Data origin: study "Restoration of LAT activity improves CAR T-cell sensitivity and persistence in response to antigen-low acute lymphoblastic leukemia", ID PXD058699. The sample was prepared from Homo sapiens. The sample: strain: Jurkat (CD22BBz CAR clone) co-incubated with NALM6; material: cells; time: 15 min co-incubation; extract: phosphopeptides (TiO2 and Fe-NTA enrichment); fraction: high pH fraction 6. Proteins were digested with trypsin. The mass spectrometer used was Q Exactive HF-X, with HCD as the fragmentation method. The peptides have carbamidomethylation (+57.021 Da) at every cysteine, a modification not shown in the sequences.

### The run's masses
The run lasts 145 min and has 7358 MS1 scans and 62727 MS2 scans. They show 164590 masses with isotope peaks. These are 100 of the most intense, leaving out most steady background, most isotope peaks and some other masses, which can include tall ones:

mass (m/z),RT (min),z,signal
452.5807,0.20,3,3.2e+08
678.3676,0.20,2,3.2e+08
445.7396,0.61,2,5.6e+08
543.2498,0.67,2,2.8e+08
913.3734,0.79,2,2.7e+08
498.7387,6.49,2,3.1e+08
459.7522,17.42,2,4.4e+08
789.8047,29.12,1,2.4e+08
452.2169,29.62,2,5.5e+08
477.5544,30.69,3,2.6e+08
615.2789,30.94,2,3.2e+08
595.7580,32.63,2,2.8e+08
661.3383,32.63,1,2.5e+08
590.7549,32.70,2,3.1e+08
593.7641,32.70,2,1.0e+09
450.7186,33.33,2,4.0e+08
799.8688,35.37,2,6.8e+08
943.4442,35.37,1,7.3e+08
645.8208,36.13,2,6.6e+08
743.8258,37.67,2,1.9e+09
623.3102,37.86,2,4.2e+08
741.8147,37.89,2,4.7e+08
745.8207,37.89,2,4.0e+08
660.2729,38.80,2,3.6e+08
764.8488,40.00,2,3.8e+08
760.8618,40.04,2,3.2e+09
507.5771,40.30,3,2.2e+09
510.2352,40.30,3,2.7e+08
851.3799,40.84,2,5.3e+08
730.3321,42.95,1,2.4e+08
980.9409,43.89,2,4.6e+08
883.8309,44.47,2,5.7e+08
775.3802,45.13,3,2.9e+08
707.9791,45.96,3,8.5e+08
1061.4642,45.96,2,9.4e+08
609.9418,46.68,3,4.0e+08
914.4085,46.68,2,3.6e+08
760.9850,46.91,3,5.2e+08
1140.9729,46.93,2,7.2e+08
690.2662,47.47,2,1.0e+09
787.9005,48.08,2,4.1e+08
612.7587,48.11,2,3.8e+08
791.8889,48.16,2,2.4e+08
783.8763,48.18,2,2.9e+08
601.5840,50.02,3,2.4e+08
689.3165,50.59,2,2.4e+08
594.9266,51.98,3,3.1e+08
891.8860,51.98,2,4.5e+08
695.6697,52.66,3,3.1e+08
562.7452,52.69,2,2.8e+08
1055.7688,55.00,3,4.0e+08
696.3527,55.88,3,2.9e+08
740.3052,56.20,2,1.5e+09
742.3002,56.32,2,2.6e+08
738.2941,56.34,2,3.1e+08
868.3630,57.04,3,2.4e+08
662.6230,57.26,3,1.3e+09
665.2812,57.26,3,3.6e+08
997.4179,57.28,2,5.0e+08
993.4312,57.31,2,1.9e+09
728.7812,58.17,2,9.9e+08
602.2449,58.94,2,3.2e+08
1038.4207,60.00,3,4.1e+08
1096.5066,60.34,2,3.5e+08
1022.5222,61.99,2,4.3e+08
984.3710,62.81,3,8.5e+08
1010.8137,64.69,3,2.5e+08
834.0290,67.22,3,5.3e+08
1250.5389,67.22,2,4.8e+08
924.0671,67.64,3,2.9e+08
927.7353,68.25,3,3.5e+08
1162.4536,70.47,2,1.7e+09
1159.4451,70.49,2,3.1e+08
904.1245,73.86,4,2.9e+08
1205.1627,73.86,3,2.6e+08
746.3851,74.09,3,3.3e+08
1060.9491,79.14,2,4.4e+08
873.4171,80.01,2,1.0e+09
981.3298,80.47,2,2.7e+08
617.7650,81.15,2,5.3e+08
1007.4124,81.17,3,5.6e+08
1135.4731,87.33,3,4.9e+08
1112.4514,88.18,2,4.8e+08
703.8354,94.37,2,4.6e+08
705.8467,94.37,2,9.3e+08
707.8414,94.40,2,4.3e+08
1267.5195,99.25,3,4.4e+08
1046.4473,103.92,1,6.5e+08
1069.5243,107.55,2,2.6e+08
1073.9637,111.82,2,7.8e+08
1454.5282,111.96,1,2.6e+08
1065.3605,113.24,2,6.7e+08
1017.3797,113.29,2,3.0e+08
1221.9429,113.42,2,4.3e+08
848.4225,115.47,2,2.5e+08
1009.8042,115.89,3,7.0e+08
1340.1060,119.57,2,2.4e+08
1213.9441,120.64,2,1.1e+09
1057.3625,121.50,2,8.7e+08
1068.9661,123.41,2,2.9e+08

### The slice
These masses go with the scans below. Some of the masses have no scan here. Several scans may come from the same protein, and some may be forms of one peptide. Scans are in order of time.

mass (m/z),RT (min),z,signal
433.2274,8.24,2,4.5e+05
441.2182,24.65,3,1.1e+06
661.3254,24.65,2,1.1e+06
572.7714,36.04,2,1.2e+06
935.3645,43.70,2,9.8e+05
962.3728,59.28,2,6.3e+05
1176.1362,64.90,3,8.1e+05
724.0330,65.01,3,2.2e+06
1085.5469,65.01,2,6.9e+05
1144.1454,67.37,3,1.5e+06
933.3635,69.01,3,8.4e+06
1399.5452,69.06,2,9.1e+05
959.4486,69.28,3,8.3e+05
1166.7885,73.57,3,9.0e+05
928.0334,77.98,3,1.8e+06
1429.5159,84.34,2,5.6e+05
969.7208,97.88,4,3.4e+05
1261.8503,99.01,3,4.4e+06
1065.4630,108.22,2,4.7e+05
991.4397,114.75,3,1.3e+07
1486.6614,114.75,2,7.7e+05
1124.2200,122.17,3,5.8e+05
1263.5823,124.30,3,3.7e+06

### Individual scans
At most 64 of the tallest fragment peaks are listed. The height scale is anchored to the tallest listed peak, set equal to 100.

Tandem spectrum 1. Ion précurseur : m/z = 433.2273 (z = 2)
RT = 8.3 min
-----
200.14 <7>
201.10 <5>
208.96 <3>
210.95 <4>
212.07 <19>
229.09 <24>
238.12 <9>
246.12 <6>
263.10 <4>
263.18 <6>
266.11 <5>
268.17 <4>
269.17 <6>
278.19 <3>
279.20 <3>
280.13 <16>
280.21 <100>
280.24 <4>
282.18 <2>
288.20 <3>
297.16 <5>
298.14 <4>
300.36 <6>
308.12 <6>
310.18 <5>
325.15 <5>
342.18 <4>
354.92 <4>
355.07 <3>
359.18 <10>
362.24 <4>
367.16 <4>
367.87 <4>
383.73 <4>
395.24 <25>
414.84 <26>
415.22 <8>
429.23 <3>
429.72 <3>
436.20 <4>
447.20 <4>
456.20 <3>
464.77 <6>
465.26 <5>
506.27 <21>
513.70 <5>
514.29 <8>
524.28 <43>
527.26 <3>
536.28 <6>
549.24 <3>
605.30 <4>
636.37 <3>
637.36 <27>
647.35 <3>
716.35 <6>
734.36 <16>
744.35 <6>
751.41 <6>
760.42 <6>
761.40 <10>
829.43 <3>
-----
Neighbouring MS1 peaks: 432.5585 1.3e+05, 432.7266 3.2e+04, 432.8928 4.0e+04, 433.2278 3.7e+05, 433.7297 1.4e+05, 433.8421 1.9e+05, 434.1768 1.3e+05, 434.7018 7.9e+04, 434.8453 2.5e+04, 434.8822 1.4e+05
Marked peaks:
ion	m/z
y2 +VR[Label:13C(6)]	280.21
y3 +D	395.24
y4 +E	524.28
y5 +I	637.36
y6 +N	751.41
b2 +NN	229.09
b3 +I	342.18
y2-NH3	263.18
y4-H2O	506.27
y5-H2O 2+	310.18
b2-NH3	212.07
b3-NH3	325.15
a2	201.10
Best hit: NNIEDVR[Label:13C(6)]
Reliability: 99%
Protein: Cyclin-G-associated kinase (GAK, O14976)

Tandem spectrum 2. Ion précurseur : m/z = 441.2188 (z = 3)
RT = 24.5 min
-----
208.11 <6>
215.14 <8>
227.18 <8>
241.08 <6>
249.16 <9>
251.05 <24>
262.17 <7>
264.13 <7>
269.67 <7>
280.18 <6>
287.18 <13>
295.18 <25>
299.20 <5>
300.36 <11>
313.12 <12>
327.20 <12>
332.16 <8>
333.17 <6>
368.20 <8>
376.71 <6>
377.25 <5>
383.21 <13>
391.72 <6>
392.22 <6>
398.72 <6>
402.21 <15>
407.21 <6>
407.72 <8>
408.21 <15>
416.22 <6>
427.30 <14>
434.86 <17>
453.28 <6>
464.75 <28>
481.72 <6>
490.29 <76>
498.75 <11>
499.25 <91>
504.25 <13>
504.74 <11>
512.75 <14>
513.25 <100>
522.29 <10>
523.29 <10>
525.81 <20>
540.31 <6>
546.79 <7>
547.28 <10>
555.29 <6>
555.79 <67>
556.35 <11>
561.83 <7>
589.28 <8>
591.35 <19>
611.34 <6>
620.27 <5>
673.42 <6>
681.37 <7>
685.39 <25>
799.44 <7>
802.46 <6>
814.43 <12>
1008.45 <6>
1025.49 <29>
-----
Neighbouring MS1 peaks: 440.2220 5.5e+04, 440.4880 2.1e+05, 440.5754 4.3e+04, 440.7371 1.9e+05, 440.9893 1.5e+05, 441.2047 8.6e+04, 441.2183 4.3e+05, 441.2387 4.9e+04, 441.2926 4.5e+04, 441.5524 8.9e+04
Marked peaks:
ion	m/z
y2 +NR[Label:13C(6)]	295.18
y3 +K[Label:2H(4)]	427.30
y4 +E	556.35
y5 +E	685.39
y6 +E	814.43
y6 2+	407.72
y7 2+ +N	464.75
b2 +LL	227.18
y4-H2O 2+	269.67
y6-H2O 2+	398.72
y8-H3PO4 2+	499.25
y9-H3PO4 2+	555.79
Best hit: LLS[Phospho]NEEEK[Label:2H(4)]NR[Label:13C(6)]
Reliability: 99%
Protein: Cyclin-G-associated kinase (GAK, O14976)

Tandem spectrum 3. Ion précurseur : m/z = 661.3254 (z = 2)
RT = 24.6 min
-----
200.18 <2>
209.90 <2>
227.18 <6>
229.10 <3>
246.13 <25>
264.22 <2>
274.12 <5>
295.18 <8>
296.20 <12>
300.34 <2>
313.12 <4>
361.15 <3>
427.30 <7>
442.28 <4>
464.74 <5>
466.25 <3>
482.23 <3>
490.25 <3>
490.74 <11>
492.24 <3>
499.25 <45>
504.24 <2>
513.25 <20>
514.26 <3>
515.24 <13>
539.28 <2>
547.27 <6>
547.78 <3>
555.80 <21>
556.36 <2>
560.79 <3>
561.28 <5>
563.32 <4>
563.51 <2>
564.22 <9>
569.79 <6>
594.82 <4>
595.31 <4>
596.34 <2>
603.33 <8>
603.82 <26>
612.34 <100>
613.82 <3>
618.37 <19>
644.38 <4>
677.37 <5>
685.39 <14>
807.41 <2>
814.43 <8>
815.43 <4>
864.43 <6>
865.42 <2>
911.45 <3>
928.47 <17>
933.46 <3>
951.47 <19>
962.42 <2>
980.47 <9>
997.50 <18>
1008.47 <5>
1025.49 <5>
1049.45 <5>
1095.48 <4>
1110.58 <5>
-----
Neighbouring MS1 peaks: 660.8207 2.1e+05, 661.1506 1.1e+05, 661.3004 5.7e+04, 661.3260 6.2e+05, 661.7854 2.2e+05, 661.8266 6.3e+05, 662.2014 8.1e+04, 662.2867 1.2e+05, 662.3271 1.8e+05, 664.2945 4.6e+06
Same neutral mass as scan 2, in a different charge state and at about the same time. The peaks in common include that scan's b2, y2, y3, y5, y6 and y7 2+.
Marked peaks:
ion	m/z
y2 +NR[Label:13C(6)]	295.18
y3 +K[Label:2H(4)]	427.30
y5 +EE	685.39
y6 +E	814.43
y7 +N	928.47
y7 2+	464.74
y8 +S[Phospho]	1095.48
b2 +LL	227.18
y7-NH3	911.45
y8-H3PO4	997.50
y8-H3PO4 2+	499.25
y9-H3PO4	1110.58
y9-H3PO4 2+	555.80
b3-H3PO4	296.20
b5-H3PO4	539.28
precursor-H3PO4 2+	612.34
Best hit: LLS[Phospho]NEEEK[Label:2H(4)]NR[Label:13C(6)]
Reliability: 99%
Protein: Cyclin-G-associated kinase (GAK, O14976)

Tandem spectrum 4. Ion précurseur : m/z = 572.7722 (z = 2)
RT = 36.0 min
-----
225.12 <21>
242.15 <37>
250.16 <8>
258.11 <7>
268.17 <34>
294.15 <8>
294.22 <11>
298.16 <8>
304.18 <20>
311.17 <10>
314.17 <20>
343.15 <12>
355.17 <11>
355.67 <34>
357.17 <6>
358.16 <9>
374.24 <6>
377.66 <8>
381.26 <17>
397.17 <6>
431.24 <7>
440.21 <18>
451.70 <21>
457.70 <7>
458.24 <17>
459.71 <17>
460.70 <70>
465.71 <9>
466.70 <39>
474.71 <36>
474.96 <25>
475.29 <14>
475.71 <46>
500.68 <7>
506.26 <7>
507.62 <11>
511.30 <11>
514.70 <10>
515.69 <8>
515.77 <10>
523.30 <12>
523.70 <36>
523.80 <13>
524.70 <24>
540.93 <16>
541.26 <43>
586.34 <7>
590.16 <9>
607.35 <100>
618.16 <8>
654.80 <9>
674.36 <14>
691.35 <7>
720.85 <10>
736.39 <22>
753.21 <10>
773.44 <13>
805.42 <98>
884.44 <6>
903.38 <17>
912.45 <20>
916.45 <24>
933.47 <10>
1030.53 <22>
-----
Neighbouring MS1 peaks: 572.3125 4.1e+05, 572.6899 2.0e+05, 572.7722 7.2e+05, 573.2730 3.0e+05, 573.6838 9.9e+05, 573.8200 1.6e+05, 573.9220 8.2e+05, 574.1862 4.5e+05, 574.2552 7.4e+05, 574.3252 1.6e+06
Marked peaks:
ion	m/z
y2 +IR[Label:13C(6)]	294.22
y3 +S	381.26
y5 +PE	607.35
y5 2+	304.18
y6 +E	736.39
b2 +LQ	242.15
y7-H3PO4	805.42
y8-H3PO4	933.47
b2-NH3	225.12
b3-H3PO4	311.17
Best hit: LQS[Phospho]EPESIR[Label:13C(6)]
Reliability: 99%
Protein: Clathrin light chain A (CLTA, P09496)

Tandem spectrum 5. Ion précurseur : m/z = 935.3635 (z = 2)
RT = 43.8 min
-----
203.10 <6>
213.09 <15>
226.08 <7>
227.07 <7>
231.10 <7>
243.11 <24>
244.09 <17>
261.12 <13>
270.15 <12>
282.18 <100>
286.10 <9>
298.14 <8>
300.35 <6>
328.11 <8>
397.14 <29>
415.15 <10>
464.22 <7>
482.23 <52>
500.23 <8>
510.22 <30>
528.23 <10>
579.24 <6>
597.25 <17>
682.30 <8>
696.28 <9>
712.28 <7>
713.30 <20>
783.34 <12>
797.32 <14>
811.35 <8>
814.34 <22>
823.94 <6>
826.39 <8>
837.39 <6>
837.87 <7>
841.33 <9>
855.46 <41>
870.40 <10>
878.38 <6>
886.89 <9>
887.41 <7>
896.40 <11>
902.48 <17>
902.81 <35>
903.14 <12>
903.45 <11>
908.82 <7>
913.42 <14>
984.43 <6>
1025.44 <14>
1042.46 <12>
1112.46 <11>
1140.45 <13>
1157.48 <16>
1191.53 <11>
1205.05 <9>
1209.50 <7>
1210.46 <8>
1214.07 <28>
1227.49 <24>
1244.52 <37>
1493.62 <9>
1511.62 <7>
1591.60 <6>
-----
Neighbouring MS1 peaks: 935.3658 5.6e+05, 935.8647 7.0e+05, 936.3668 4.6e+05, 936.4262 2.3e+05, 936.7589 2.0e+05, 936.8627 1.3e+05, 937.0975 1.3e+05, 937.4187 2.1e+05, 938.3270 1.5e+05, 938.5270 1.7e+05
Marked peaks:
ion	m/z
y2 +QN	261.12
y6	713.30
y7 +T	814.34
y8 +V	913.42
y9 +E	1042.46
y10 +D	1157.48
y10 2+	579.24
y11 +S	1244.52
b2 +ET	231.10
y2-H2O	243.11
y2-NH3	244.09
y6-NH3	696.28
y7-NH3	797.32
y8-NH3	896.40
y9-NH3	1025.44
y10-NH3	1140.45
y11-NH3	1227.49
b2-H2O	213.09
b3-H2O	328.11
b4-H3PO4	415.15
b5-H3PO4	528.23
b14-H3PO4	1511.62
b14-H2O	1591.60
a2	203.10
Best hit: ETDS[Phospho]LSDEVTHNSNQN
Reliability: 85%
Lower-ranked matches: ET[Phospho]DSLSDEVTHNSNQN 10%
Same sequence; the site is what is uncertain.
Protein: Erbin (ERBIN, Q96RT1)

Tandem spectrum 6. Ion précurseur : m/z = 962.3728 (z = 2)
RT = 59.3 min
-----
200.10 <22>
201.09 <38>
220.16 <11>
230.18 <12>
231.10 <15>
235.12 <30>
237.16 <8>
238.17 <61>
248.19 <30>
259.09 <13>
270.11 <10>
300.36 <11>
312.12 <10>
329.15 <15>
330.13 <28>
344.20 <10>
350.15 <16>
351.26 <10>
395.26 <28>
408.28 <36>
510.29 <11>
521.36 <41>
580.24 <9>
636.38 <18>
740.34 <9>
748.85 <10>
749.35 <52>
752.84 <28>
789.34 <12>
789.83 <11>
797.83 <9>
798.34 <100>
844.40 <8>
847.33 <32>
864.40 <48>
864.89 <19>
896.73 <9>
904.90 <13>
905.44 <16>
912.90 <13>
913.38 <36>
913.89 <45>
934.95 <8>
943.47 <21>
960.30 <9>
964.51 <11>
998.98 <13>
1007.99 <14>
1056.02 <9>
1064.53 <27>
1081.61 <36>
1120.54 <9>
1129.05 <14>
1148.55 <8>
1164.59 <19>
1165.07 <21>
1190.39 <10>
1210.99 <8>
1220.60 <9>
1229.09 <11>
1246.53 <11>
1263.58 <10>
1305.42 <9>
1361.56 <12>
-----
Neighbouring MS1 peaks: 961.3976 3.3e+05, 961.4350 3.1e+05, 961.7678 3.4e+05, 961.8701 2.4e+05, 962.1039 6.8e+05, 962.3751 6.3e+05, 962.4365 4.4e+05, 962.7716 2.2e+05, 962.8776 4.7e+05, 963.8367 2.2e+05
Marked peaks:
ion	m/z
y2 +SK[Label:2H(4)]	238.17
y3 +I	351.26
y4 +G	408.28
y5 +L	521.36
y6 +D	636.38
y14 2+	847.33
b2 +TE	231.10
b5 +PHD	580.24
y2-H2O	220.16
y9-H3PO4	964.51
y11-H3PO4	1246.53
y12-H3PO4	1361.56
y14-H3PO4 2+	798.34
b10-H3PO4	1190.39
b11-H3PO4	1305.42
precursor-H3PO4 2+	913.38
internal-PHD	350.15
precursor-H3PO4 2+ M+1	913.89
Best hit: TEPHDS[Phospho]DCS[Phospho]VDLGISK[Label:2H(4)]
Reliability: 99%
Protein: Erbin (ERBIN, Q96RT1)

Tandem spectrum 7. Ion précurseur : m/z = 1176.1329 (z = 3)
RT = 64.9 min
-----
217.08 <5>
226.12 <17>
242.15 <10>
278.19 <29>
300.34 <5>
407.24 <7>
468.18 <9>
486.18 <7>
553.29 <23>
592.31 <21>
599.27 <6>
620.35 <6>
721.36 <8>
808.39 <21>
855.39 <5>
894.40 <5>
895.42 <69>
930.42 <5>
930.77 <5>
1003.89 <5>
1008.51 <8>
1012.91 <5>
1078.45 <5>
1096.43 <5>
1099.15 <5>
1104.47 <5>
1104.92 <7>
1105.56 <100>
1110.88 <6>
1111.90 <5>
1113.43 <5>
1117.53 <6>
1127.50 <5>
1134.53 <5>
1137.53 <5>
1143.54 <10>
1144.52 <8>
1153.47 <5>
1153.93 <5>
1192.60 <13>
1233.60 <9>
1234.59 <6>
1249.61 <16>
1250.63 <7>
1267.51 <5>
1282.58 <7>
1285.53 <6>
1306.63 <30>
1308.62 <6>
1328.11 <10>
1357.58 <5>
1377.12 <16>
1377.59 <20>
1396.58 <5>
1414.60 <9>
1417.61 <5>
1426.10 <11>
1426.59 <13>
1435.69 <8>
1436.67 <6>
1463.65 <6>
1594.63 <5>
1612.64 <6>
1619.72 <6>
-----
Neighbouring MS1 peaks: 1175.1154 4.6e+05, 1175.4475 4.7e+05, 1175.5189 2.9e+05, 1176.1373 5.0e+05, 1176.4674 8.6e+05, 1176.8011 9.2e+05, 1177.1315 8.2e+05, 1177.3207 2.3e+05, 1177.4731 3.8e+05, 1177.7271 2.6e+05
Marked peaks:
ion	m/z
y2 +PR[Label:13C(6)]	278.19
y3 +E	407.24
y5 +GQ	592.31
y6 +E	721.36
y7 +S	808.39
y8 +S	895.42
y9 +I	1008.51
y10 +P	1105.56
y10 2+	553.29
y11 +S	1192.60
y12 +G	1249.61
y13 +G	1306.63
y14 +E	1435.69
b2 +ES	217.08
b11	1285.53
b18 2+	1110.88
y16-H3PO4	1619.72
b5-H2O	486.18
b6-H2O	599.27
b10-NH3	1153.47
b11-H2O	1267.51
b12-H2O	1396.58
b14-H3PO4	1612.64
Best hit: ESESALM[Oxidation]EDR[Label:13C(6)]DES[Phospho]EVS[Phospho]DEGGSPISSEGQEPR[Label:13C(6)]
Reliability: 70%
Lower-ranked matches: ESES[Phospho]ALM[Oxidation]EDR[Label:13C(6)]DESEVS[Phospho]DEGGSPISSEGQEPR[Label:13C(6)] 20%
Same sequence; the site is what is uncertain.
Protein: Cyclin-G-associated kinase (GAK, O14976)

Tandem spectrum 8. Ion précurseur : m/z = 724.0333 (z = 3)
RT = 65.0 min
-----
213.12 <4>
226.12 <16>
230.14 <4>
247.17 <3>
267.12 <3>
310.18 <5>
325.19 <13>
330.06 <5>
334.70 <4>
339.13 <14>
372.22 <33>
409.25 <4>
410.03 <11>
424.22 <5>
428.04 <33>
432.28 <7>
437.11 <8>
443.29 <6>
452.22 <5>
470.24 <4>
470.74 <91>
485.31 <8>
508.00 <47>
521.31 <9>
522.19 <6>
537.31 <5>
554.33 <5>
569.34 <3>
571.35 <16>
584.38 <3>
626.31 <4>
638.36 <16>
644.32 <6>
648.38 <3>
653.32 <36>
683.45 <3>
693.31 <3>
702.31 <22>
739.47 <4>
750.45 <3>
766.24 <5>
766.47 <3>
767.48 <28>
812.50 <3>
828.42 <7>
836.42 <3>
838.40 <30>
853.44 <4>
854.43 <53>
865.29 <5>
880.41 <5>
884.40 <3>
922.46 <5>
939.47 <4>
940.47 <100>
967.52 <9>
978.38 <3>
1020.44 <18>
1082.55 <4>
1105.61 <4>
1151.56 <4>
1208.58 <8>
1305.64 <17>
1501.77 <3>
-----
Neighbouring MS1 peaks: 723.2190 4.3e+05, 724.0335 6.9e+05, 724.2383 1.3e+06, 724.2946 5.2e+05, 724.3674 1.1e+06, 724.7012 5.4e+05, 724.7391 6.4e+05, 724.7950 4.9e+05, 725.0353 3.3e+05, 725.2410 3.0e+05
Marked peaks:
ion	m/z
y2 +ER[Label:13C(6)]	310.18
y3 +V	409.25
y4 +Q	537.31
y5 +T	638.36
y7 +SE	854.43
y8 +I	967.52
y9 +D	1082.55
y12 2+ +PGS[Phospho]	702.31
b2 +NK[Label:2H(4)]	247.17
b5 +PQV	571.35
b6 2+ +P	334.70
y7-H2O	836.42
y10-H3PO4	1151.56
y11-H3PO4	1208.58
y12-H3PO4	1305.64
y12-H3PO4 2+	653.32
y12-H2O 2+	693.31
y14-H3PO4	1501.77
b2-NH3	230.14
b5-NH3	554.33
b7-NH3	750.45
internal-PQV	325.19
internal-PGS[Phospho]D	437.11
internal-PQVPV	521.31
Best hit: NK[Label:2H(4)]PQVPVPGS[Phospho]DISETQVER[Label:13C(6)]
Reliability: 98%
Protein: PIN2/TERF1-interacting telomerase inhibitor 1 (PINX1, Q96BK5)

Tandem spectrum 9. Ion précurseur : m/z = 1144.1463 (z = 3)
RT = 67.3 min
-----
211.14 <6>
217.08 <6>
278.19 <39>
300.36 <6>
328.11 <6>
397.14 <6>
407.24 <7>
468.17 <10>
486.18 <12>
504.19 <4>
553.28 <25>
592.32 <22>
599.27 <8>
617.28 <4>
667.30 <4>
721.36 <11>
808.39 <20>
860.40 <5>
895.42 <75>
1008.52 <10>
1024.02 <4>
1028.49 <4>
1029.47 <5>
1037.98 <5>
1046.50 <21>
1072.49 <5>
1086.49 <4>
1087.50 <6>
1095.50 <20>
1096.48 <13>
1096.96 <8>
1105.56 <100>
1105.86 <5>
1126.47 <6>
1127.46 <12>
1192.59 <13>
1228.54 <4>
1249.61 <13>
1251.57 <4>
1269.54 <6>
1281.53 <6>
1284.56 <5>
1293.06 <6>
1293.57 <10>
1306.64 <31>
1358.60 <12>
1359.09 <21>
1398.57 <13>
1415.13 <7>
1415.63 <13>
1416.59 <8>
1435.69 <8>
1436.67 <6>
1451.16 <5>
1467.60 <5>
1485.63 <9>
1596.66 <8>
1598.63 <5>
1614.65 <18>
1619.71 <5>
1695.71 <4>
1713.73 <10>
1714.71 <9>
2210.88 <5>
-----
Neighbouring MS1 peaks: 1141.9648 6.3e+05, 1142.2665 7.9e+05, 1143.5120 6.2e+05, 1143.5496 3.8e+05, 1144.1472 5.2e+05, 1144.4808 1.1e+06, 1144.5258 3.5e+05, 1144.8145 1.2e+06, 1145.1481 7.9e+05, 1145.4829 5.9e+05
Marked peaks:
ion	m/z
y2 +PR[Label:13C(6)]	278.19
y3 +E	407.24
y5 +GQ	592.32
y6 +E	721.36
y7 +S	808.39
y8 +S	895.42
y9 +I	1008.52
y10 +P	1105.56
y10 2+	553.28
y11 +S	1192.59
y12 +G	1249.61
y13 +G	1306.64
y14 +E	1435.69
b2 +ES	217.08
b5 +ESA	504.19
b6 +L	617.28
b11	1269.54
b12 +E	1398.57
b13 +S	1485.63
b14 +E	1614.65
b15 +V	1713.73
y16-H3PO4	1619.71
y23-H3PO4 2+	1228.54
y24-H3PO4 2+	1293.06
y25-H3PO4 2+	1358.60
y26-H3PO4 2+	1415.13
b3-H2O	328.11
b5-H2O	486.18
b6-H2O	599.27
b13-H2O	1467.60
b14-H2O	1596.66
b15-H2O	1695.71
internal-PI	211.14
y24-H3PO4 2+ M+1	1293.57
y25-H3PO4 2+ M+1	1359.09
y26-H3PO4 2+ M+1	1415.63
Best hit: ESESALMEDR[Label:13C(6)]DESEVS[Phospho]DEGGSPISSEGQEPR[Label:13C(6)]
Reliability: 98%
Protein: Cyclin-G-associated kinase (GAK, O14976)

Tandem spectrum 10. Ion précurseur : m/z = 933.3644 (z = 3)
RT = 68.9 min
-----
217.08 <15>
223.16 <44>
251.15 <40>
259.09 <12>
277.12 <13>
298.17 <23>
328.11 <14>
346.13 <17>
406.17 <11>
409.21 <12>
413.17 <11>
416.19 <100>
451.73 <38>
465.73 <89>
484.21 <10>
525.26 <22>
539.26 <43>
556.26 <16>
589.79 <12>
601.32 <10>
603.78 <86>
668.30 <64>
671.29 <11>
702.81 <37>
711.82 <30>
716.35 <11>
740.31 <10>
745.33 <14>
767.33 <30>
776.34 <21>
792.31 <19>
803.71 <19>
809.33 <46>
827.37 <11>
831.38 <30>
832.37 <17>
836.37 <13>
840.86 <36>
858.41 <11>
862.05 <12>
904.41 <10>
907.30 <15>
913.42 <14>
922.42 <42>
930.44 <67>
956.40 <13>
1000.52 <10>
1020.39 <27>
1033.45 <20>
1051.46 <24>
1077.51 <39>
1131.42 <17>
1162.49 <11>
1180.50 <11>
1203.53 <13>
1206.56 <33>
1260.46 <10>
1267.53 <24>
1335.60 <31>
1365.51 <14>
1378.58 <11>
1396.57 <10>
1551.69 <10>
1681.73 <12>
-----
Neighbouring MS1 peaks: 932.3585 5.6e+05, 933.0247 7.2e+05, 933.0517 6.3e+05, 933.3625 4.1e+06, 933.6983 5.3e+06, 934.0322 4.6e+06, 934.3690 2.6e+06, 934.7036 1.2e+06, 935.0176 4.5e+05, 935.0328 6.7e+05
Marked peaks:
ion	m/z
y2 +M[Oxidation]K[Label:2H(4)]	298.17
y4 +EE	556.26
y5 +D	671.29
b2 +HI	251.15
b5 +VNH	601.32
b6 +D	716.35
b7 +D	831.38
b7 2+	416.19
b8 +V	930.44
b8 2+	465.73
b9 +F	1077.51
b9 2+	539.26
b10 +E	1206.56
b10 2+	603.78
b11 +E	1335.60
b11 2+	668.30
b12 2+ +S	711.82
b13 2+ +E	776.34
b14 2+ +E	840.86
y3-H2O	409.21
y6-H3PO4	740.31
y7-H3PO4	907.30
y8-H3PO4	1020.39
y11-H3PO4	1365.51
b8-NH3	913.42
b12-H2O 2+	702.81
b13-H2O 2+	767.33
a2	223.16
internal-ES	217.08
internal-EE	259.09
internal-FE	277.12
internal-EES-H2O	328.11
internal-EES	346.13
Best hit: HIVNHDDVFEESEELS[Phospho]S[Phospho]DEEM[Oxidation]K[Label:2H(4)]
Reliability: 99%
Protein: Erbin (ERBIN, Q96RT1)

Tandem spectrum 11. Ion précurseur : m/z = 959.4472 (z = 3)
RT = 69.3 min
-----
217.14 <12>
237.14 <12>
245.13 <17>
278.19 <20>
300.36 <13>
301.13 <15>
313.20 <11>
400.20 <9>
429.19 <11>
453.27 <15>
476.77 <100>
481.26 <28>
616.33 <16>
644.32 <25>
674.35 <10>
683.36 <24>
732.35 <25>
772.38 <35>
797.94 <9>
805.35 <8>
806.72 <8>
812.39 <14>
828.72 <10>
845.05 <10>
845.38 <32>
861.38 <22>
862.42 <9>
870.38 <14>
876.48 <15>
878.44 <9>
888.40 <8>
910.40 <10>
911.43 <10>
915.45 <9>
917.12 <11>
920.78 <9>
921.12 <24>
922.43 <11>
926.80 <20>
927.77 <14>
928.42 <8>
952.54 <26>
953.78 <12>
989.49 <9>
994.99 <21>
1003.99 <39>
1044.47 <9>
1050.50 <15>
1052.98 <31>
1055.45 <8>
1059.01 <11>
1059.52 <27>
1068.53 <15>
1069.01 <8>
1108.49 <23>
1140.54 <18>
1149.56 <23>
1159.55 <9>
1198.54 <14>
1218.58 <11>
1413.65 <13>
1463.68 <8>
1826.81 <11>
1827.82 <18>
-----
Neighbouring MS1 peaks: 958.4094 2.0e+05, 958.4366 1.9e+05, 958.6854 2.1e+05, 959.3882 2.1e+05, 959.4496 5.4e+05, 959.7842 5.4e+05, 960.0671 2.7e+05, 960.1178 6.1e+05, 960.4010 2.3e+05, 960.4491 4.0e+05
Marked peaks:
ion	m/z
y2 +PR[Label:13C(6)]	278.19
y5 2+ +QGR[Label:13C(6)]	313.20
y8 +PTE	952.54
y8 2+	476.77
y12	1463.68
y12 2+	732.35
y19 2+	1052.98
y21 2+ +YQ	1198.54
y22 3+ +H	845.05
b2 +LM	245.13
b4 +VH	481.26
b5 +Y	644.32
b6 +Q	772.38
b13	1413.65
y12-H3PO4 2+	683.36
y16-H2O 2+	910.40
y19-H3PO4 2+	1003.99
y19-NH3 2+	1044.47
y20-NH3 2+	1108.49
y21-H3PO4 2+	1149.56
b17-H3PO4	1826.81
a2	217.14
a4	453.27
a5	616.33
precursor-H3PO4 3+	926.80
precursor-NH3 3+	953.78
internal-VH	237.14
internal-HY	301.13
internal-VHY	400.20
internal-HYQ	429.19
b17-H3PO4 M+1	1827.82
Best hit: LMVHYQPVAGSDDWGST[Phospho]PTEQGR[Label:13C(6)]PR[Label:13C(6)]
Reliability: 80%
Lower-ranked matches: LMVHYQPVAGSDDWGS[Phospho]TPTEQGR[Label:13C(6)]PR[Label:13C(6)] 10%
Same sequence; the site is what is uncertain.
Protein: Triacylglycerol hydrolase DDHD2 (DDHD2, O94830)

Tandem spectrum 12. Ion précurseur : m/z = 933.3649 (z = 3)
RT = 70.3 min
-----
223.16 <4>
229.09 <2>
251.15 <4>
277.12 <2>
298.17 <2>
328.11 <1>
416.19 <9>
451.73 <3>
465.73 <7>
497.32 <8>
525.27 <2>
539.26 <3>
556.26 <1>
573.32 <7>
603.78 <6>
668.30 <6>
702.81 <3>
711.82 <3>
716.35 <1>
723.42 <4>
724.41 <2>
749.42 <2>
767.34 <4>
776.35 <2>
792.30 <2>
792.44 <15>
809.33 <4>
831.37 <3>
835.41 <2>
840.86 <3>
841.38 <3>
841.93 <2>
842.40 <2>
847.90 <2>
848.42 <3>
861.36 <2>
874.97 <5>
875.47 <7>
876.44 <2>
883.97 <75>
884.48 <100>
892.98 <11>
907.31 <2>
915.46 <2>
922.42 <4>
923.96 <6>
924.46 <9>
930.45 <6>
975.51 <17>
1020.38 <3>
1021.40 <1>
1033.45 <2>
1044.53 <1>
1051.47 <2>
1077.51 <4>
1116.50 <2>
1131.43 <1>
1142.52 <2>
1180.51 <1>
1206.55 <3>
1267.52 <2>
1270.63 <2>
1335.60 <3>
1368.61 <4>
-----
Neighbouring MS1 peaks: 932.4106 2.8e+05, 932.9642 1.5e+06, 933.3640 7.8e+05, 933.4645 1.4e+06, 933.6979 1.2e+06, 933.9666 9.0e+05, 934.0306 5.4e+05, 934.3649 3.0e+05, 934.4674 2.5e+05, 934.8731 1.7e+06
Same precursor as scan 10. The peaks in common include scan 10's b10 2+, b11, b11 2+, b12 2+, b13 2+, b14 2+, y2 and y4.
Marked peaks:
ion	m/z
y2 +M[Oxidation]K[Label:2H(4)]	298.17
y4 +EE	556.26
b2 +HI	251.15
b6	716.35
b7 +D	831.37
b7 2+	416.19
b8 +V	930.45
b8 2+	465.73
b9 +F	1077.51
b9 2+	539.26
b10 +E	1206.55
b10 2+	603.78
b11 +E	1335.60
b11 2+	668.30
b12 2+ +S	711.82
b13 2+ +E	776.35
b14 2+ +E	840.86
y7-H3PO4	907.31
y8-H3PO4	1020.38
b12-H2O 2+	702.81
b13-H2O 2+	767.34
a2	223.16
Best hit: HIVNHDDVFEESEELS[Phospho]S[Phospho]DEEM[Oxidation]K[Label:2H(4)]
Reliability: 95%
Protein: Erbin (ERBIN, Q96RT1)

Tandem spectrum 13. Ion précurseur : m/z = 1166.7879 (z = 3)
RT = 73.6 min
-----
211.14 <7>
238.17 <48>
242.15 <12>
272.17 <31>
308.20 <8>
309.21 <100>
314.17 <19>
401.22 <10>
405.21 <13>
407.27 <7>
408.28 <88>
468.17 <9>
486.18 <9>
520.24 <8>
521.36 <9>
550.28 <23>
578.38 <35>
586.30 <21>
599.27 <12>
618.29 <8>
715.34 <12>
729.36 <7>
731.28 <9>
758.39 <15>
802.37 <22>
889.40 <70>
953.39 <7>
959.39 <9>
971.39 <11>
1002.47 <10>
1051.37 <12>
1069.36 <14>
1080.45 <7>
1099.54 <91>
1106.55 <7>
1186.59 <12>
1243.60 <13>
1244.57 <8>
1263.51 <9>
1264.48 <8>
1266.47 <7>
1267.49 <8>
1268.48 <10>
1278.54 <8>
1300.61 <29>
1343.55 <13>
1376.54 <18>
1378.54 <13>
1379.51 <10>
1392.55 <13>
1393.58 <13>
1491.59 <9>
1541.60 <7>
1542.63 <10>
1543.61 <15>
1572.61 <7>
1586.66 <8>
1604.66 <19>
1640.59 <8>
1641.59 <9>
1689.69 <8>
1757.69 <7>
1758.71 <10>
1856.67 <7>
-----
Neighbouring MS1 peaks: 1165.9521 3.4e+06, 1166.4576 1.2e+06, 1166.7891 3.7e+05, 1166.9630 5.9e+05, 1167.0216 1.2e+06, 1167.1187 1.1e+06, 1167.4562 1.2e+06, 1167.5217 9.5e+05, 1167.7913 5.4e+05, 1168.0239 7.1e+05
Marked peaks:
ion	m/z
y2 +PR	272.17
y3 +E	401.22
y5 +GQ	586.30
y6 +E	715.34
y7 +S	802.37
y8 +S	889.40
y9 +I	1002.47
y10 +P	1099.54
y10 2+	550.28
y11 +S	1186.59
y12 +G	1243.60
y13 +G	1300.61
b11	1263.51
b12 +E	1392.55
b5-H2O	486.18
b6-H2O	599.27
b15-H3PO4	1689.69
b16-H3PO4	1856.67
Best hit: ESESALMEDRDES[Phospho]EVS[Phospho]DEGGSPISSEGQEPR
Reliability: 80%
Lower-ranked matches: ESES[Phospho]ALMEDRDESEVS[Phospho]DEGGSPISSEGQEPR 10%; ES[Phospho]ESALMEDRDESEVS[Phospho]DEGGSPISSEGQEPR 5%
Same sequence; the site is what is uncertain.
Protein: Cyclin-G-associated kinase (GAK, O14976)

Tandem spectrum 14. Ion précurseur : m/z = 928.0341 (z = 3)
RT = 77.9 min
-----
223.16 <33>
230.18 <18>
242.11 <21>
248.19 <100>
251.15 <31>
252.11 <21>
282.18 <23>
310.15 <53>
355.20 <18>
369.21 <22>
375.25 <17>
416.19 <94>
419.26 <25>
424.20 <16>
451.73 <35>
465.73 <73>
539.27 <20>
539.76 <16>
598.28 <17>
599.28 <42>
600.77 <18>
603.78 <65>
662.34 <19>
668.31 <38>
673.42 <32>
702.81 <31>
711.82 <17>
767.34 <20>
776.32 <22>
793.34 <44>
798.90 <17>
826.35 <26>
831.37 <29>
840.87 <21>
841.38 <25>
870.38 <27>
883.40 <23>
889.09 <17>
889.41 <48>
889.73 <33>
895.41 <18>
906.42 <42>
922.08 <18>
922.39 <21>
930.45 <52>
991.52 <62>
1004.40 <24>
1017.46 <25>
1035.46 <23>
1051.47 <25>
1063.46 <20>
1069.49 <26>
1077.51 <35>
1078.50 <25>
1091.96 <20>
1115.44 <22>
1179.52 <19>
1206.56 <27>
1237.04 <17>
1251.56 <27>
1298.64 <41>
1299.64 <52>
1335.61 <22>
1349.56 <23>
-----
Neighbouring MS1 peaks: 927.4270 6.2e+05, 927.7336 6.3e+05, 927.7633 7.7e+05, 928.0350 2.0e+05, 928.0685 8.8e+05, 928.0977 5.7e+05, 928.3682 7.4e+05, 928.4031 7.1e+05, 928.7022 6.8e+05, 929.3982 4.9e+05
Compared with scan 10, this peptide measures about 15.99 Da lighter. Shared peaks include scan 10's b9, b9 2+, b10, b10 2+, b11, b11 2+, b12 2+ and b14 2+. Moved by the same mass: that scan's y2 to 282.18.
Marked peaks:
ion	m/z
y2 +MK[Label:2H(4)]	282.18
b2 +HI	251.15
b7	831.37
b7 2+	416.19
b8 +V	930.45
b8 2+	465.73
b9 +F	1077.51
b9 2+	539.27
b10 +E	1206.56
b10 2+	603.78
b11 +E	1335.61
b11 2+	668.31
b12 2+ +S	711.82
b14 2+ +EE	840.87
y8-H3PO4	1004.40
b12-H2O 2+	702.81
b13-H2O 2+	767.34
a2	223.16
Best hit: HIVNHDDVFEESEELS[Phospho]S[Phospho]DEEMK[Label:2H(4)]
Reliability: 90%
Protein: Erbin (ERBIN, Q96RT1)

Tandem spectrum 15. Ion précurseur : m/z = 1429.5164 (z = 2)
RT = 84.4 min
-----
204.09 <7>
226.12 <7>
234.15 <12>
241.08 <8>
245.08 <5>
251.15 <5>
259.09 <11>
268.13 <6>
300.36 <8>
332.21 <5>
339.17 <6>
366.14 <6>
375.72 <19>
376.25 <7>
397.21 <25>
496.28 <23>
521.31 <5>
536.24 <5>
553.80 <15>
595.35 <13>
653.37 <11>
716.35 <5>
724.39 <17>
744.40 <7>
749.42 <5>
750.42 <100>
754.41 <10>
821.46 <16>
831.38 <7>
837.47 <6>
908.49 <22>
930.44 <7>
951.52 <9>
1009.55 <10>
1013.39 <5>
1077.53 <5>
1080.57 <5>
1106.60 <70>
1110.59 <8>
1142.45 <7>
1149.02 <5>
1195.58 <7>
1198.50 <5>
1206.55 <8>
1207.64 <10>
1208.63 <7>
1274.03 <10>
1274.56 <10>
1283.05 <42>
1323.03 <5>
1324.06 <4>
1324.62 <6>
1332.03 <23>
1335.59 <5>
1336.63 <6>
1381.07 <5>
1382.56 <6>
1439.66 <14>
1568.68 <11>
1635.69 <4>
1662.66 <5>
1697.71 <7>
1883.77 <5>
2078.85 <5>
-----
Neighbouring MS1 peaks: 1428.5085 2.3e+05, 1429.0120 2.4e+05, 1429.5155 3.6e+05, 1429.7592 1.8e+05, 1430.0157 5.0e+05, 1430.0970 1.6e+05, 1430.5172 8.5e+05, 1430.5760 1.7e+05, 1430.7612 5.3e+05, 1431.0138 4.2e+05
Relative to scan 14, this peptide measures about 75.94 Da heavier. Recurring here: scan 14's b2, b7, b8, b9, b10 and b11.
Marked peaks:
ion	m/z
y4	536.24
b2 +HI	251.15
b6	716.35
b7 +D	831.38
b8 +V	930.44
b9 +F	1077.53
b10 +E	1206.55
b11 +E	1335.59
b3-H2O	332.21
Best hit: HIVNHDDVFEES[Phospho]EELS[Phospho]S[Phospho]DEEMK
Reliability: 80%
Protein: Erbin (ERBIN, Q96RT1), if the peptide is right

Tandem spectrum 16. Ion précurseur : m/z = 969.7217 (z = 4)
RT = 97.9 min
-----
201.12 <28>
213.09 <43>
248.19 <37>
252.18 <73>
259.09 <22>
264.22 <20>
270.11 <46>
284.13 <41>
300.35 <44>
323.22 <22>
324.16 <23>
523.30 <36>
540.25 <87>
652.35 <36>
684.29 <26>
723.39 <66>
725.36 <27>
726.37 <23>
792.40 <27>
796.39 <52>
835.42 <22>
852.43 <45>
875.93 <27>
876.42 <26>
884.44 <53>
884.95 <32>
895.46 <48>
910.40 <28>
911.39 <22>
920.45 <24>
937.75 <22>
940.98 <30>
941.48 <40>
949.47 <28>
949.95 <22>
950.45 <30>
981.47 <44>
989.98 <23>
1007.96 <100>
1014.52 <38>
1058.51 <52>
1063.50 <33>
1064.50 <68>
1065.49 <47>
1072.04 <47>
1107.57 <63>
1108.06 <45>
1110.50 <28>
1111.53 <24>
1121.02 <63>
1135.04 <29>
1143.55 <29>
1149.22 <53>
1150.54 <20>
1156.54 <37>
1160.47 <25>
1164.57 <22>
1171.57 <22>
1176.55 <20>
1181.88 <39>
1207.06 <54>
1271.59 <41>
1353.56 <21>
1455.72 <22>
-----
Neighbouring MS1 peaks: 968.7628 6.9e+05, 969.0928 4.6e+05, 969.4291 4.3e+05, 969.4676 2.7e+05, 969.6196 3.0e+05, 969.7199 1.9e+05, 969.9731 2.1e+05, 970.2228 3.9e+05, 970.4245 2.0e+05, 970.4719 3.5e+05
Marked peaks:
ion	m/z
y2 +LK[Label:2H(4)]	264.22
y14 2+	876.42
y16 2+ +LN	989.98
y17 2+ +F	1063.50
y18 2+ +D	1121.02
y19 2+ +A	1156.54
y30 3+	1181.88
b2 +TV	201.12
b13 2+	726.37
b16 2+ +IAD	875.93
b17 2+ +F	949.47
y15-H3PO4 2+	884.44
y16-H3PO4 2+	940.98
y16-NH3 2+	981.47
y17-H3PO4 2+	1014.52
y18-H3PO4 2+	1072.04
y19-H3PO4 2+	1107.57
y16-H3PO4 2+ M+1	941.48
Best hit: TVK[Label:2H(4)]PVENK[Label:2H(4)]DDDDSIADFLNSDEEEDR[Label:13C(6)]VS[Phospho]LQNLK[Label:2H(4)]
Reliability: 45%
Lower-ranked matches: TVK[Label:2H(4)]PVENK[Label:2H(4)]DDDDSIADFLNS[Phospho]DEEEDR[Label:13C(6)]VSLQNLK[Label:2H(4)] 40%
Same sequence; the site is what is uncertain.
Protein: Zinc finger HIT domain-containing protein 3 (ZNHIT3, Q15649)

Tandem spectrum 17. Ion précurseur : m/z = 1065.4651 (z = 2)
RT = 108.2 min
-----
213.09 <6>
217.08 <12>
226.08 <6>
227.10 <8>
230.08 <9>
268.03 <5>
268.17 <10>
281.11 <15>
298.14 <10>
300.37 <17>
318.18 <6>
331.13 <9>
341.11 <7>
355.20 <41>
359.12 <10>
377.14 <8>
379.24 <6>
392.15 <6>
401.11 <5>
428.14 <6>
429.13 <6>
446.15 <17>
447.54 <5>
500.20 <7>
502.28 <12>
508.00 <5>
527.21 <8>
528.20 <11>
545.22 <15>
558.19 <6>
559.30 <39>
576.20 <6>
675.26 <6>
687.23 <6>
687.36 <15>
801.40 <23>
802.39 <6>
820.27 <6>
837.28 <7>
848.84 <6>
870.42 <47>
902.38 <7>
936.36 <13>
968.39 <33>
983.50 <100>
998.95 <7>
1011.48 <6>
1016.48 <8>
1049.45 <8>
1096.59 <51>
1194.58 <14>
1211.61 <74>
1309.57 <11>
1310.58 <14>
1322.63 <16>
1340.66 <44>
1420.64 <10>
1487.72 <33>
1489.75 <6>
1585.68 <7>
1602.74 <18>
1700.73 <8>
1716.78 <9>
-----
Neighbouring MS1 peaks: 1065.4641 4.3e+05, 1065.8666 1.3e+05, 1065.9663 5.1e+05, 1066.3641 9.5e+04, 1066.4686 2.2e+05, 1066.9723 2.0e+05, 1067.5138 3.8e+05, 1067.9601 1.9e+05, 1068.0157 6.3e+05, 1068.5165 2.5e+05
Marked peaks:
ion	m/z
y2 +SR[Label:13C(6)]	268.17
y3 +S	355.20
y4 +F	502.28
y5 +G	559.30
y6 +Q	687.36
y7 +N	801.40
y8 +S[Phospho]	968.39
y10 +LL	1194.58
y11 +D	1309.57
y13 +FE	1585.68
y14 +D	1700.73
b5	545.22
b8 +FED	936.36
b9 +L	1049.45
y8-H3PO4	870.42
y9-H3PO4	983.50
y10-H3PO4	1096.59
y11-H3PO4	1211.61
y12-H3PO4	1340.66
y12-H2O	1420.64
y13-H3PO4	1487.72
y14-H3PO4	1602.74
y15-H3PO4	1716.78
b3-H2O	298.14
b5-H2O	527.21
b5-NH3	528.20
b6-NH3	675.26
precursor-H3PO4 2+	1016.48
internal-SE	217.08
internal-ND	230.08
internal-SEN	331.13
internal-END-H2O	341.11
internal-END	359.12
internal-NDF	377.14
internal-DFE	392.15
internal-SEND	446.15
y11 M+1	1310.58
Best hit: VSENDFEDLLS[Phospho]NQGFSSR[Label:13C(6)]
Reliability: 99%
Protein: Cyclin-G-associated kinase (GAK, O14976)

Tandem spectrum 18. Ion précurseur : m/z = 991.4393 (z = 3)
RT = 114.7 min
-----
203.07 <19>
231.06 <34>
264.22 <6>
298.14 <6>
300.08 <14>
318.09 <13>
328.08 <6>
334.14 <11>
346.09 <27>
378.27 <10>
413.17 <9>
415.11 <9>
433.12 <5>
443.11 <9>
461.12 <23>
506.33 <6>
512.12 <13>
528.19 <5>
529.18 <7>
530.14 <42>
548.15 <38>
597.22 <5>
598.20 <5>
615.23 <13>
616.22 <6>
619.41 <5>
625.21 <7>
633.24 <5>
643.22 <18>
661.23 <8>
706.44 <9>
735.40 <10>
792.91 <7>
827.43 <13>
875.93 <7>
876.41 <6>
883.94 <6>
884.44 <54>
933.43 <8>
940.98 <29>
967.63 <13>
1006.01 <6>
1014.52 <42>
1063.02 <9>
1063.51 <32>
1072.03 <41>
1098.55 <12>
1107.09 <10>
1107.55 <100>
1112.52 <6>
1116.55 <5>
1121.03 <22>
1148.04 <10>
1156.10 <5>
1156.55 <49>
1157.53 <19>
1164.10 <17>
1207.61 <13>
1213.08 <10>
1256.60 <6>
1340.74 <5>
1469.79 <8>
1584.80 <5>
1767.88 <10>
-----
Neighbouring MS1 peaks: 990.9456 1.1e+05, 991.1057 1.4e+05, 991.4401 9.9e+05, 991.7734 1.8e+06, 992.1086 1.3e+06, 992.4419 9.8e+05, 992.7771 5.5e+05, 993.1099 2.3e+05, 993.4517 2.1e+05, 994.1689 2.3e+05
Marked peaks:
ion	m/z
y2 +LK[Label:2H(4)]	264.22
y3 +N	378.27
y4 +Q	506.33
y5 +L	619.41
y6 +S	706.44
y8 +R[Label:13C(6)]V	967.63
y11 +EED	1340.74
y12 +E	1469.79
y12 2+	735.40
y13 +D	1584.80
y13 2+	792.91
y14 2+ +S[Phospho]	876.41
y15 2+ +N	933.43
y17 2+ +FL	1063.51
y18 2+ +D	1121.03
y19 2+ +A	1156.55
y20 2+ +I	1213.08
y21 2+ +S	1256.60
b2 +DD	231.06
b3 +D	346.09
b4 +D	461.12
b5 +S	548.15
b6 +I	661.23
y14-H3PO4 2+	827.43
y15-H3PO4	1767.88
y15-H3PO4 2+	884.44
y16-H3PO4 2+	940.98
y17-H3PO4 2+	1014.52
y18-H3PO4 2+	1072.03
y19-H3PO4 2+	1107.55
y19-NH3 2+	1148.04
y20-H3PO4 2+	1164.10
y21-H3PO4 2+	1207.61
b3-H2O	328.08
b4-H2O	443.11
b5-H2O	530.14
b6-H2O	643.22
a2	203.07
a3	318.09
a4	433.12
a6	633.24
internal-ADF	334.14
Best hit: DDDDSIADFLNS[Phospho]DEEEDR[Label:13C(6)]VSLQNLK[Label:2H(4)]
Reliability: 99%
Protein: Zinc finger HIT domain-containing protein 3 (ZNHIT3, Q15649)

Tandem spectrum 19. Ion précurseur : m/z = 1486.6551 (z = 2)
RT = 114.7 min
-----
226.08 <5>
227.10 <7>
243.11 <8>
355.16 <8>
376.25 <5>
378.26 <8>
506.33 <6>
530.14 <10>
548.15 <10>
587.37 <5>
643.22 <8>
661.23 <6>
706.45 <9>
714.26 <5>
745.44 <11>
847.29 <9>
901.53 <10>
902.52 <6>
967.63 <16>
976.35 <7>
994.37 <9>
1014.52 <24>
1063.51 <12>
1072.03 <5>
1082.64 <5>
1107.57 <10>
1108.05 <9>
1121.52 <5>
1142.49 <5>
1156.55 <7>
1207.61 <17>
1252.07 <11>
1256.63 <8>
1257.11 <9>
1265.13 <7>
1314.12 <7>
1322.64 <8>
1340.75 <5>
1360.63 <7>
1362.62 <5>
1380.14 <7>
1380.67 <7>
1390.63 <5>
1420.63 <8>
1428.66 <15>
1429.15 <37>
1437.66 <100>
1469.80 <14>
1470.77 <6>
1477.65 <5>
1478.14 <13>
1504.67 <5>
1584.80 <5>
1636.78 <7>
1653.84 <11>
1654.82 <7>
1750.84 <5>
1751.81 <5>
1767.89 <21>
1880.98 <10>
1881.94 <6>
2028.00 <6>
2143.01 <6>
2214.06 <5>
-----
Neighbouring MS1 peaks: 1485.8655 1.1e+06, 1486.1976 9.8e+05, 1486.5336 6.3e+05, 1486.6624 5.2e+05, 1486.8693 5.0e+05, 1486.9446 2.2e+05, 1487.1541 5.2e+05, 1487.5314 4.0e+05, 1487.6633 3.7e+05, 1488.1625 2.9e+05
The same neutral mass as scan 18, in a different charge state and at about the same time. The peaks in common include scan 18's y4, y6, y8, y11, y12, y13, y17 2+ and y19 2+.
Marked peaks:
ion	m/z
y3 +NLK[Label:2H(4)]	378.26
y4 +Q	506.33
y6 +SL	706.45
y8 +R[Label:13C(6)]V	967.63
y9 +D	1082.64
y11 +EE	1340.75
y12 +E	1469.80
y13 +D	1584.80
y14 +S[Phospho]	1751.81
y17 2+ +FLN	1063.51
y19 2+ +AD	1156.55
y22 2+ +DSI	1314.12
y24 2+ +DD	1429.15
b5	548.15
b6 +I	661.23
b8 +AD	847.29
b9 +F	994.37
y14-H3PO4	1653.84
y15-H3PO4	1767.89
y16-H3PO4	1880.98
y17-H3PO4	2028.00
y17-H3PO4 2+	1014.52
y18-H3PO4	2143.01
y18-H3PO4 2+	1072.03
y19-H3PO4	2214.06
y19-H3PO4 2+	1107.57
y21-H3PO4 2+	1207.61
y22-H3PO4 2+	1265.13
y23-H3PO4 2+	1322.64
y24-H3PO4 2+	1380.14
y24-NH3 2+	1420.63
b5-H2O	530.14
b6-H2O	643.22
b7-H2O	714.26
b9-H2O	976.35
b24-H3PO4 2+	1362.62
precursor-H3PO4 2+	1437.66
precursor-H2O 2+	1477.65
precursor-NH3 2+	1478.14
internal-QN	243.11
Best hit: DDDDSIADFLNS[Phospho]DEEEDR[Label:13C(6)]VSLQNLK[Label:2H(4)]
Reliability: 99%
Protein: Zinc finger HIT domain-containing protein 3 (ZNHIT3, Q15649)

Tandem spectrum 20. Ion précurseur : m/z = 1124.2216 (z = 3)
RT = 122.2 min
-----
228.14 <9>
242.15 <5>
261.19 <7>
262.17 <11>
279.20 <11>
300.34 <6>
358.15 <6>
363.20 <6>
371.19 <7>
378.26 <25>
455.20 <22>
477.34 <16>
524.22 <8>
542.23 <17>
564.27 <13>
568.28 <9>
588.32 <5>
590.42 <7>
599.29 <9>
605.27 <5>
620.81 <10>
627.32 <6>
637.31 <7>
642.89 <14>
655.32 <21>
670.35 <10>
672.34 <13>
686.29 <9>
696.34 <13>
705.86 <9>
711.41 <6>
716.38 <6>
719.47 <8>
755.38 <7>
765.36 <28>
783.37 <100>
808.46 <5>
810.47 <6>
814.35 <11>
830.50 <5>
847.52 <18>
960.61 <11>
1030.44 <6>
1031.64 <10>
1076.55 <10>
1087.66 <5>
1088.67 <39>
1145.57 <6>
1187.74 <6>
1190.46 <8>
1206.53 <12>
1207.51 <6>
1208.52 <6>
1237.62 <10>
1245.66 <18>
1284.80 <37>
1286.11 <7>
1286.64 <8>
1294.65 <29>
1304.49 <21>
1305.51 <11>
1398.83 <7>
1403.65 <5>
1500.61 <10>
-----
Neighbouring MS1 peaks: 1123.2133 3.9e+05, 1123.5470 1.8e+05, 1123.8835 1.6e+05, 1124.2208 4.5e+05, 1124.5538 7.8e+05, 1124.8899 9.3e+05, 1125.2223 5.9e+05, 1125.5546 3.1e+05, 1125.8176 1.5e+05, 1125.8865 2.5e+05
Marked peaks:
ion	m/z
y2 +QK[Label:2H(4)]	279.20
y3 +V	378.26
y4 +V	477.34
y5 +L	590.42
y6 +E	719.47
y7 +Q	847.52
y8 +L	960.61
y9 +A	1031.64
y10 +G	1088.67
y11 +V	1187.74
y12 +P	1284.80
y12 2+	642.89
y13 +N	1398.83
y23 2+	1294.65
b5	542.23
b6 +L	655.32
b7 +Q	783.37
b10 +PPV	1076.55
y2-H2O	261.19
y2-NH3	262.17
y7-NH3	830.50
y23-H3PO4 2+	1245.66
b5-H2O	524.22
b6-H2O	637.31
b7-H2O	765.36
b11-H3PO4	1145.57
a7	755.38
internal-VQ	228.14
internal-LQ	242.15
internal-ELQ	371.19
internal-PPME	455.20
internal-PPMEL	568.28
internal-PMELQ	599.29
internal-PPVS[Phospho]PQ	686.29
internal-PPMELQ	696.34
Best hit: SPPMELQPPVS[Phospho]PQQSECNPVGALQELVVQK[Label:2H(4)]
Reliability: 75%
Lower-ranked matches: SPPMELQPPVSPQQS[Phospho]ECNPVGALQELVVQK[Label:2H(4)] 25%
Same sequence; the site is what is uncertain.
Protein: RISC-loading complex subunit TARBP2 (TARBP2, Q15633)

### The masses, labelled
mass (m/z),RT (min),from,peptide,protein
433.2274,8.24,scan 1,NNIEDVR[Label:13C(6)],GAK
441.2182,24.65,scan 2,LLS[Phospho]NEEEK[Label:2H(4)]NR[Label:13C(6)],GAK
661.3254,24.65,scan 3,LLS[Phospho]NEEEK[Label:2H(4)]NR[Label:13C(6)],GAK
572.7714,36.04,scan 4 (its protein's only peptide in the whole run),LQS[Phospho]EPESIR[Label:13C(6)],CLTA (rests on one peptide)
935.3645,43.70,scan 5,ETDS[Phospho]LSDEVTHNSNQN (site uncertain),ERBIN
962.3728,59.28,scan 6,TEPHDS[Phospho]DCS[Phospho]VDLGISK[Label:2H(4)],ERBIN
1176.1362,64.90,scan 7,ESESALM[Oxidation]EDR[Label:13C(6)]DES[Phospho]EVS[Phospho]DEGGSPISSEGQEPR[Label:13C(6)] (site uncertain),GAK
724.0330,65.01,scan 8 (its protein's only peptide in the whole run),NK[Label:2H(4)]PQVPVPGS[Phospho]DISETQVER[Label:13C(6)],PINX1 (rests on one peptide)
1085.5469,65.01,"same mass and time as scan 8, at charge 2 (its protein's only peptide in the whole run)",NK[Label:2H(4)]PQVPVPGS[Phospho]DISETQVER[Label:13C(6)],PINX1 (rests on one peptide)
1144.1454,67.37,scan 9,ESESALMEDR[Label:13C(6)]DESEVS[Phospho]DEGGSPISSEGQEPR[Label:13C(6)],GAK
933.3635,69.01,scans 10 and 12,HIVNHDDVFEESEELS[Phospho]S[Phospho]DEEM[Oxidation]K[Label:2H(4)],ERBIN
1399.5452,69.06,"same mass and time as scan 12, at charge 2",HIVNHDDVFEESEELS[Phospho]S[Phospho]DEEM[Oxidation]K[Label:2H(4)],ERBIN
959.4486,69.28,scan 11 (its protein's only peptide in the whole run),LMVHYQPVAGSDDWGST[Phospho]PTEQGR[Label:13C(6)]PR[Label:13C(6)] (site uncertain),DDHD2 (rests on one peptide)
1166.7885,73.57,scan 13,ESESALMEDRDES[Phospho]EVS[Phospho]DEGGSPISSEGQEPR (site uncertain),GAK
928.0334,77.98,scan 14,HIVNHDDVFEESEELS[Phospho]S[Phospho]DEEMK[Label:2H(4)],ERBIN
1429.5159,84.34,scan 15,HIVNHDDVFEES[Phospho]EELS[Phospho]S[Phospho]DEEMK (uncertain),"ERBIN, if the peptide is right"
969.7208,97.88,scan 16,TVK[Label:2H(4)]PVENK[Label:2H(4)]DDDDSIADFLNSDEEEDR[Label:13C(6)]VS[Phospho]LQNLK[Label:2H(4)] (site uncertain),ZNHIT3
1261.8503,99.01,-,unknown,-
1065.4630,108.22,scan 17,VSENDFEDLLS[Phospho]NQGFSSR[Label:13C(6)],GAK
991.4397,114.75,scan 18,DDDDSIADFLNS[Phospho]DEEEDR[Label:13C(6)]VSLQNLK[Label:2H(4)],ZNHIT3
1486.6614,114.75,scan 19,DDDDSIADFLNS[Phospho]DEEEDR[Label:13C(6)]VSLQNLK[Label:2H(4)],ZNHIT3
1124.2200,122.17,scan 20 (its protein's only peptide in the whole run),SPPMELQPPVS[Phospho]PQQSECNPVGALQELVVQK[Label:2H(4)] (site uncertain),TARBP2 (rests on one peptide)
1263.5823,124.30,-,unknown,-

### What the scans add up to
- Scans 1, 2, 3, 7, 9, 13 and 17: 4 peptides of Cyclin-G-associated kinase (GAK, O14976). These scans cover residues 71-80, 433-439, 814-844 and 1175-1192 of its 1311 residues.
- Scans 5, 6, 10, 12 and 14: 3 peptides of Erbin (ERBIN, Q96RT1). These scans cover residues 587-608, 639-654 and 836-851 of its 1412 residues. Scan 15 may belong here too.
- Scans 16, 18 and 19: 2 peptides of Zinc finger HIT domain-containing protein 3 (ZNHIT3, Q15649). These scans cover residues 61-93 of its 155 residues.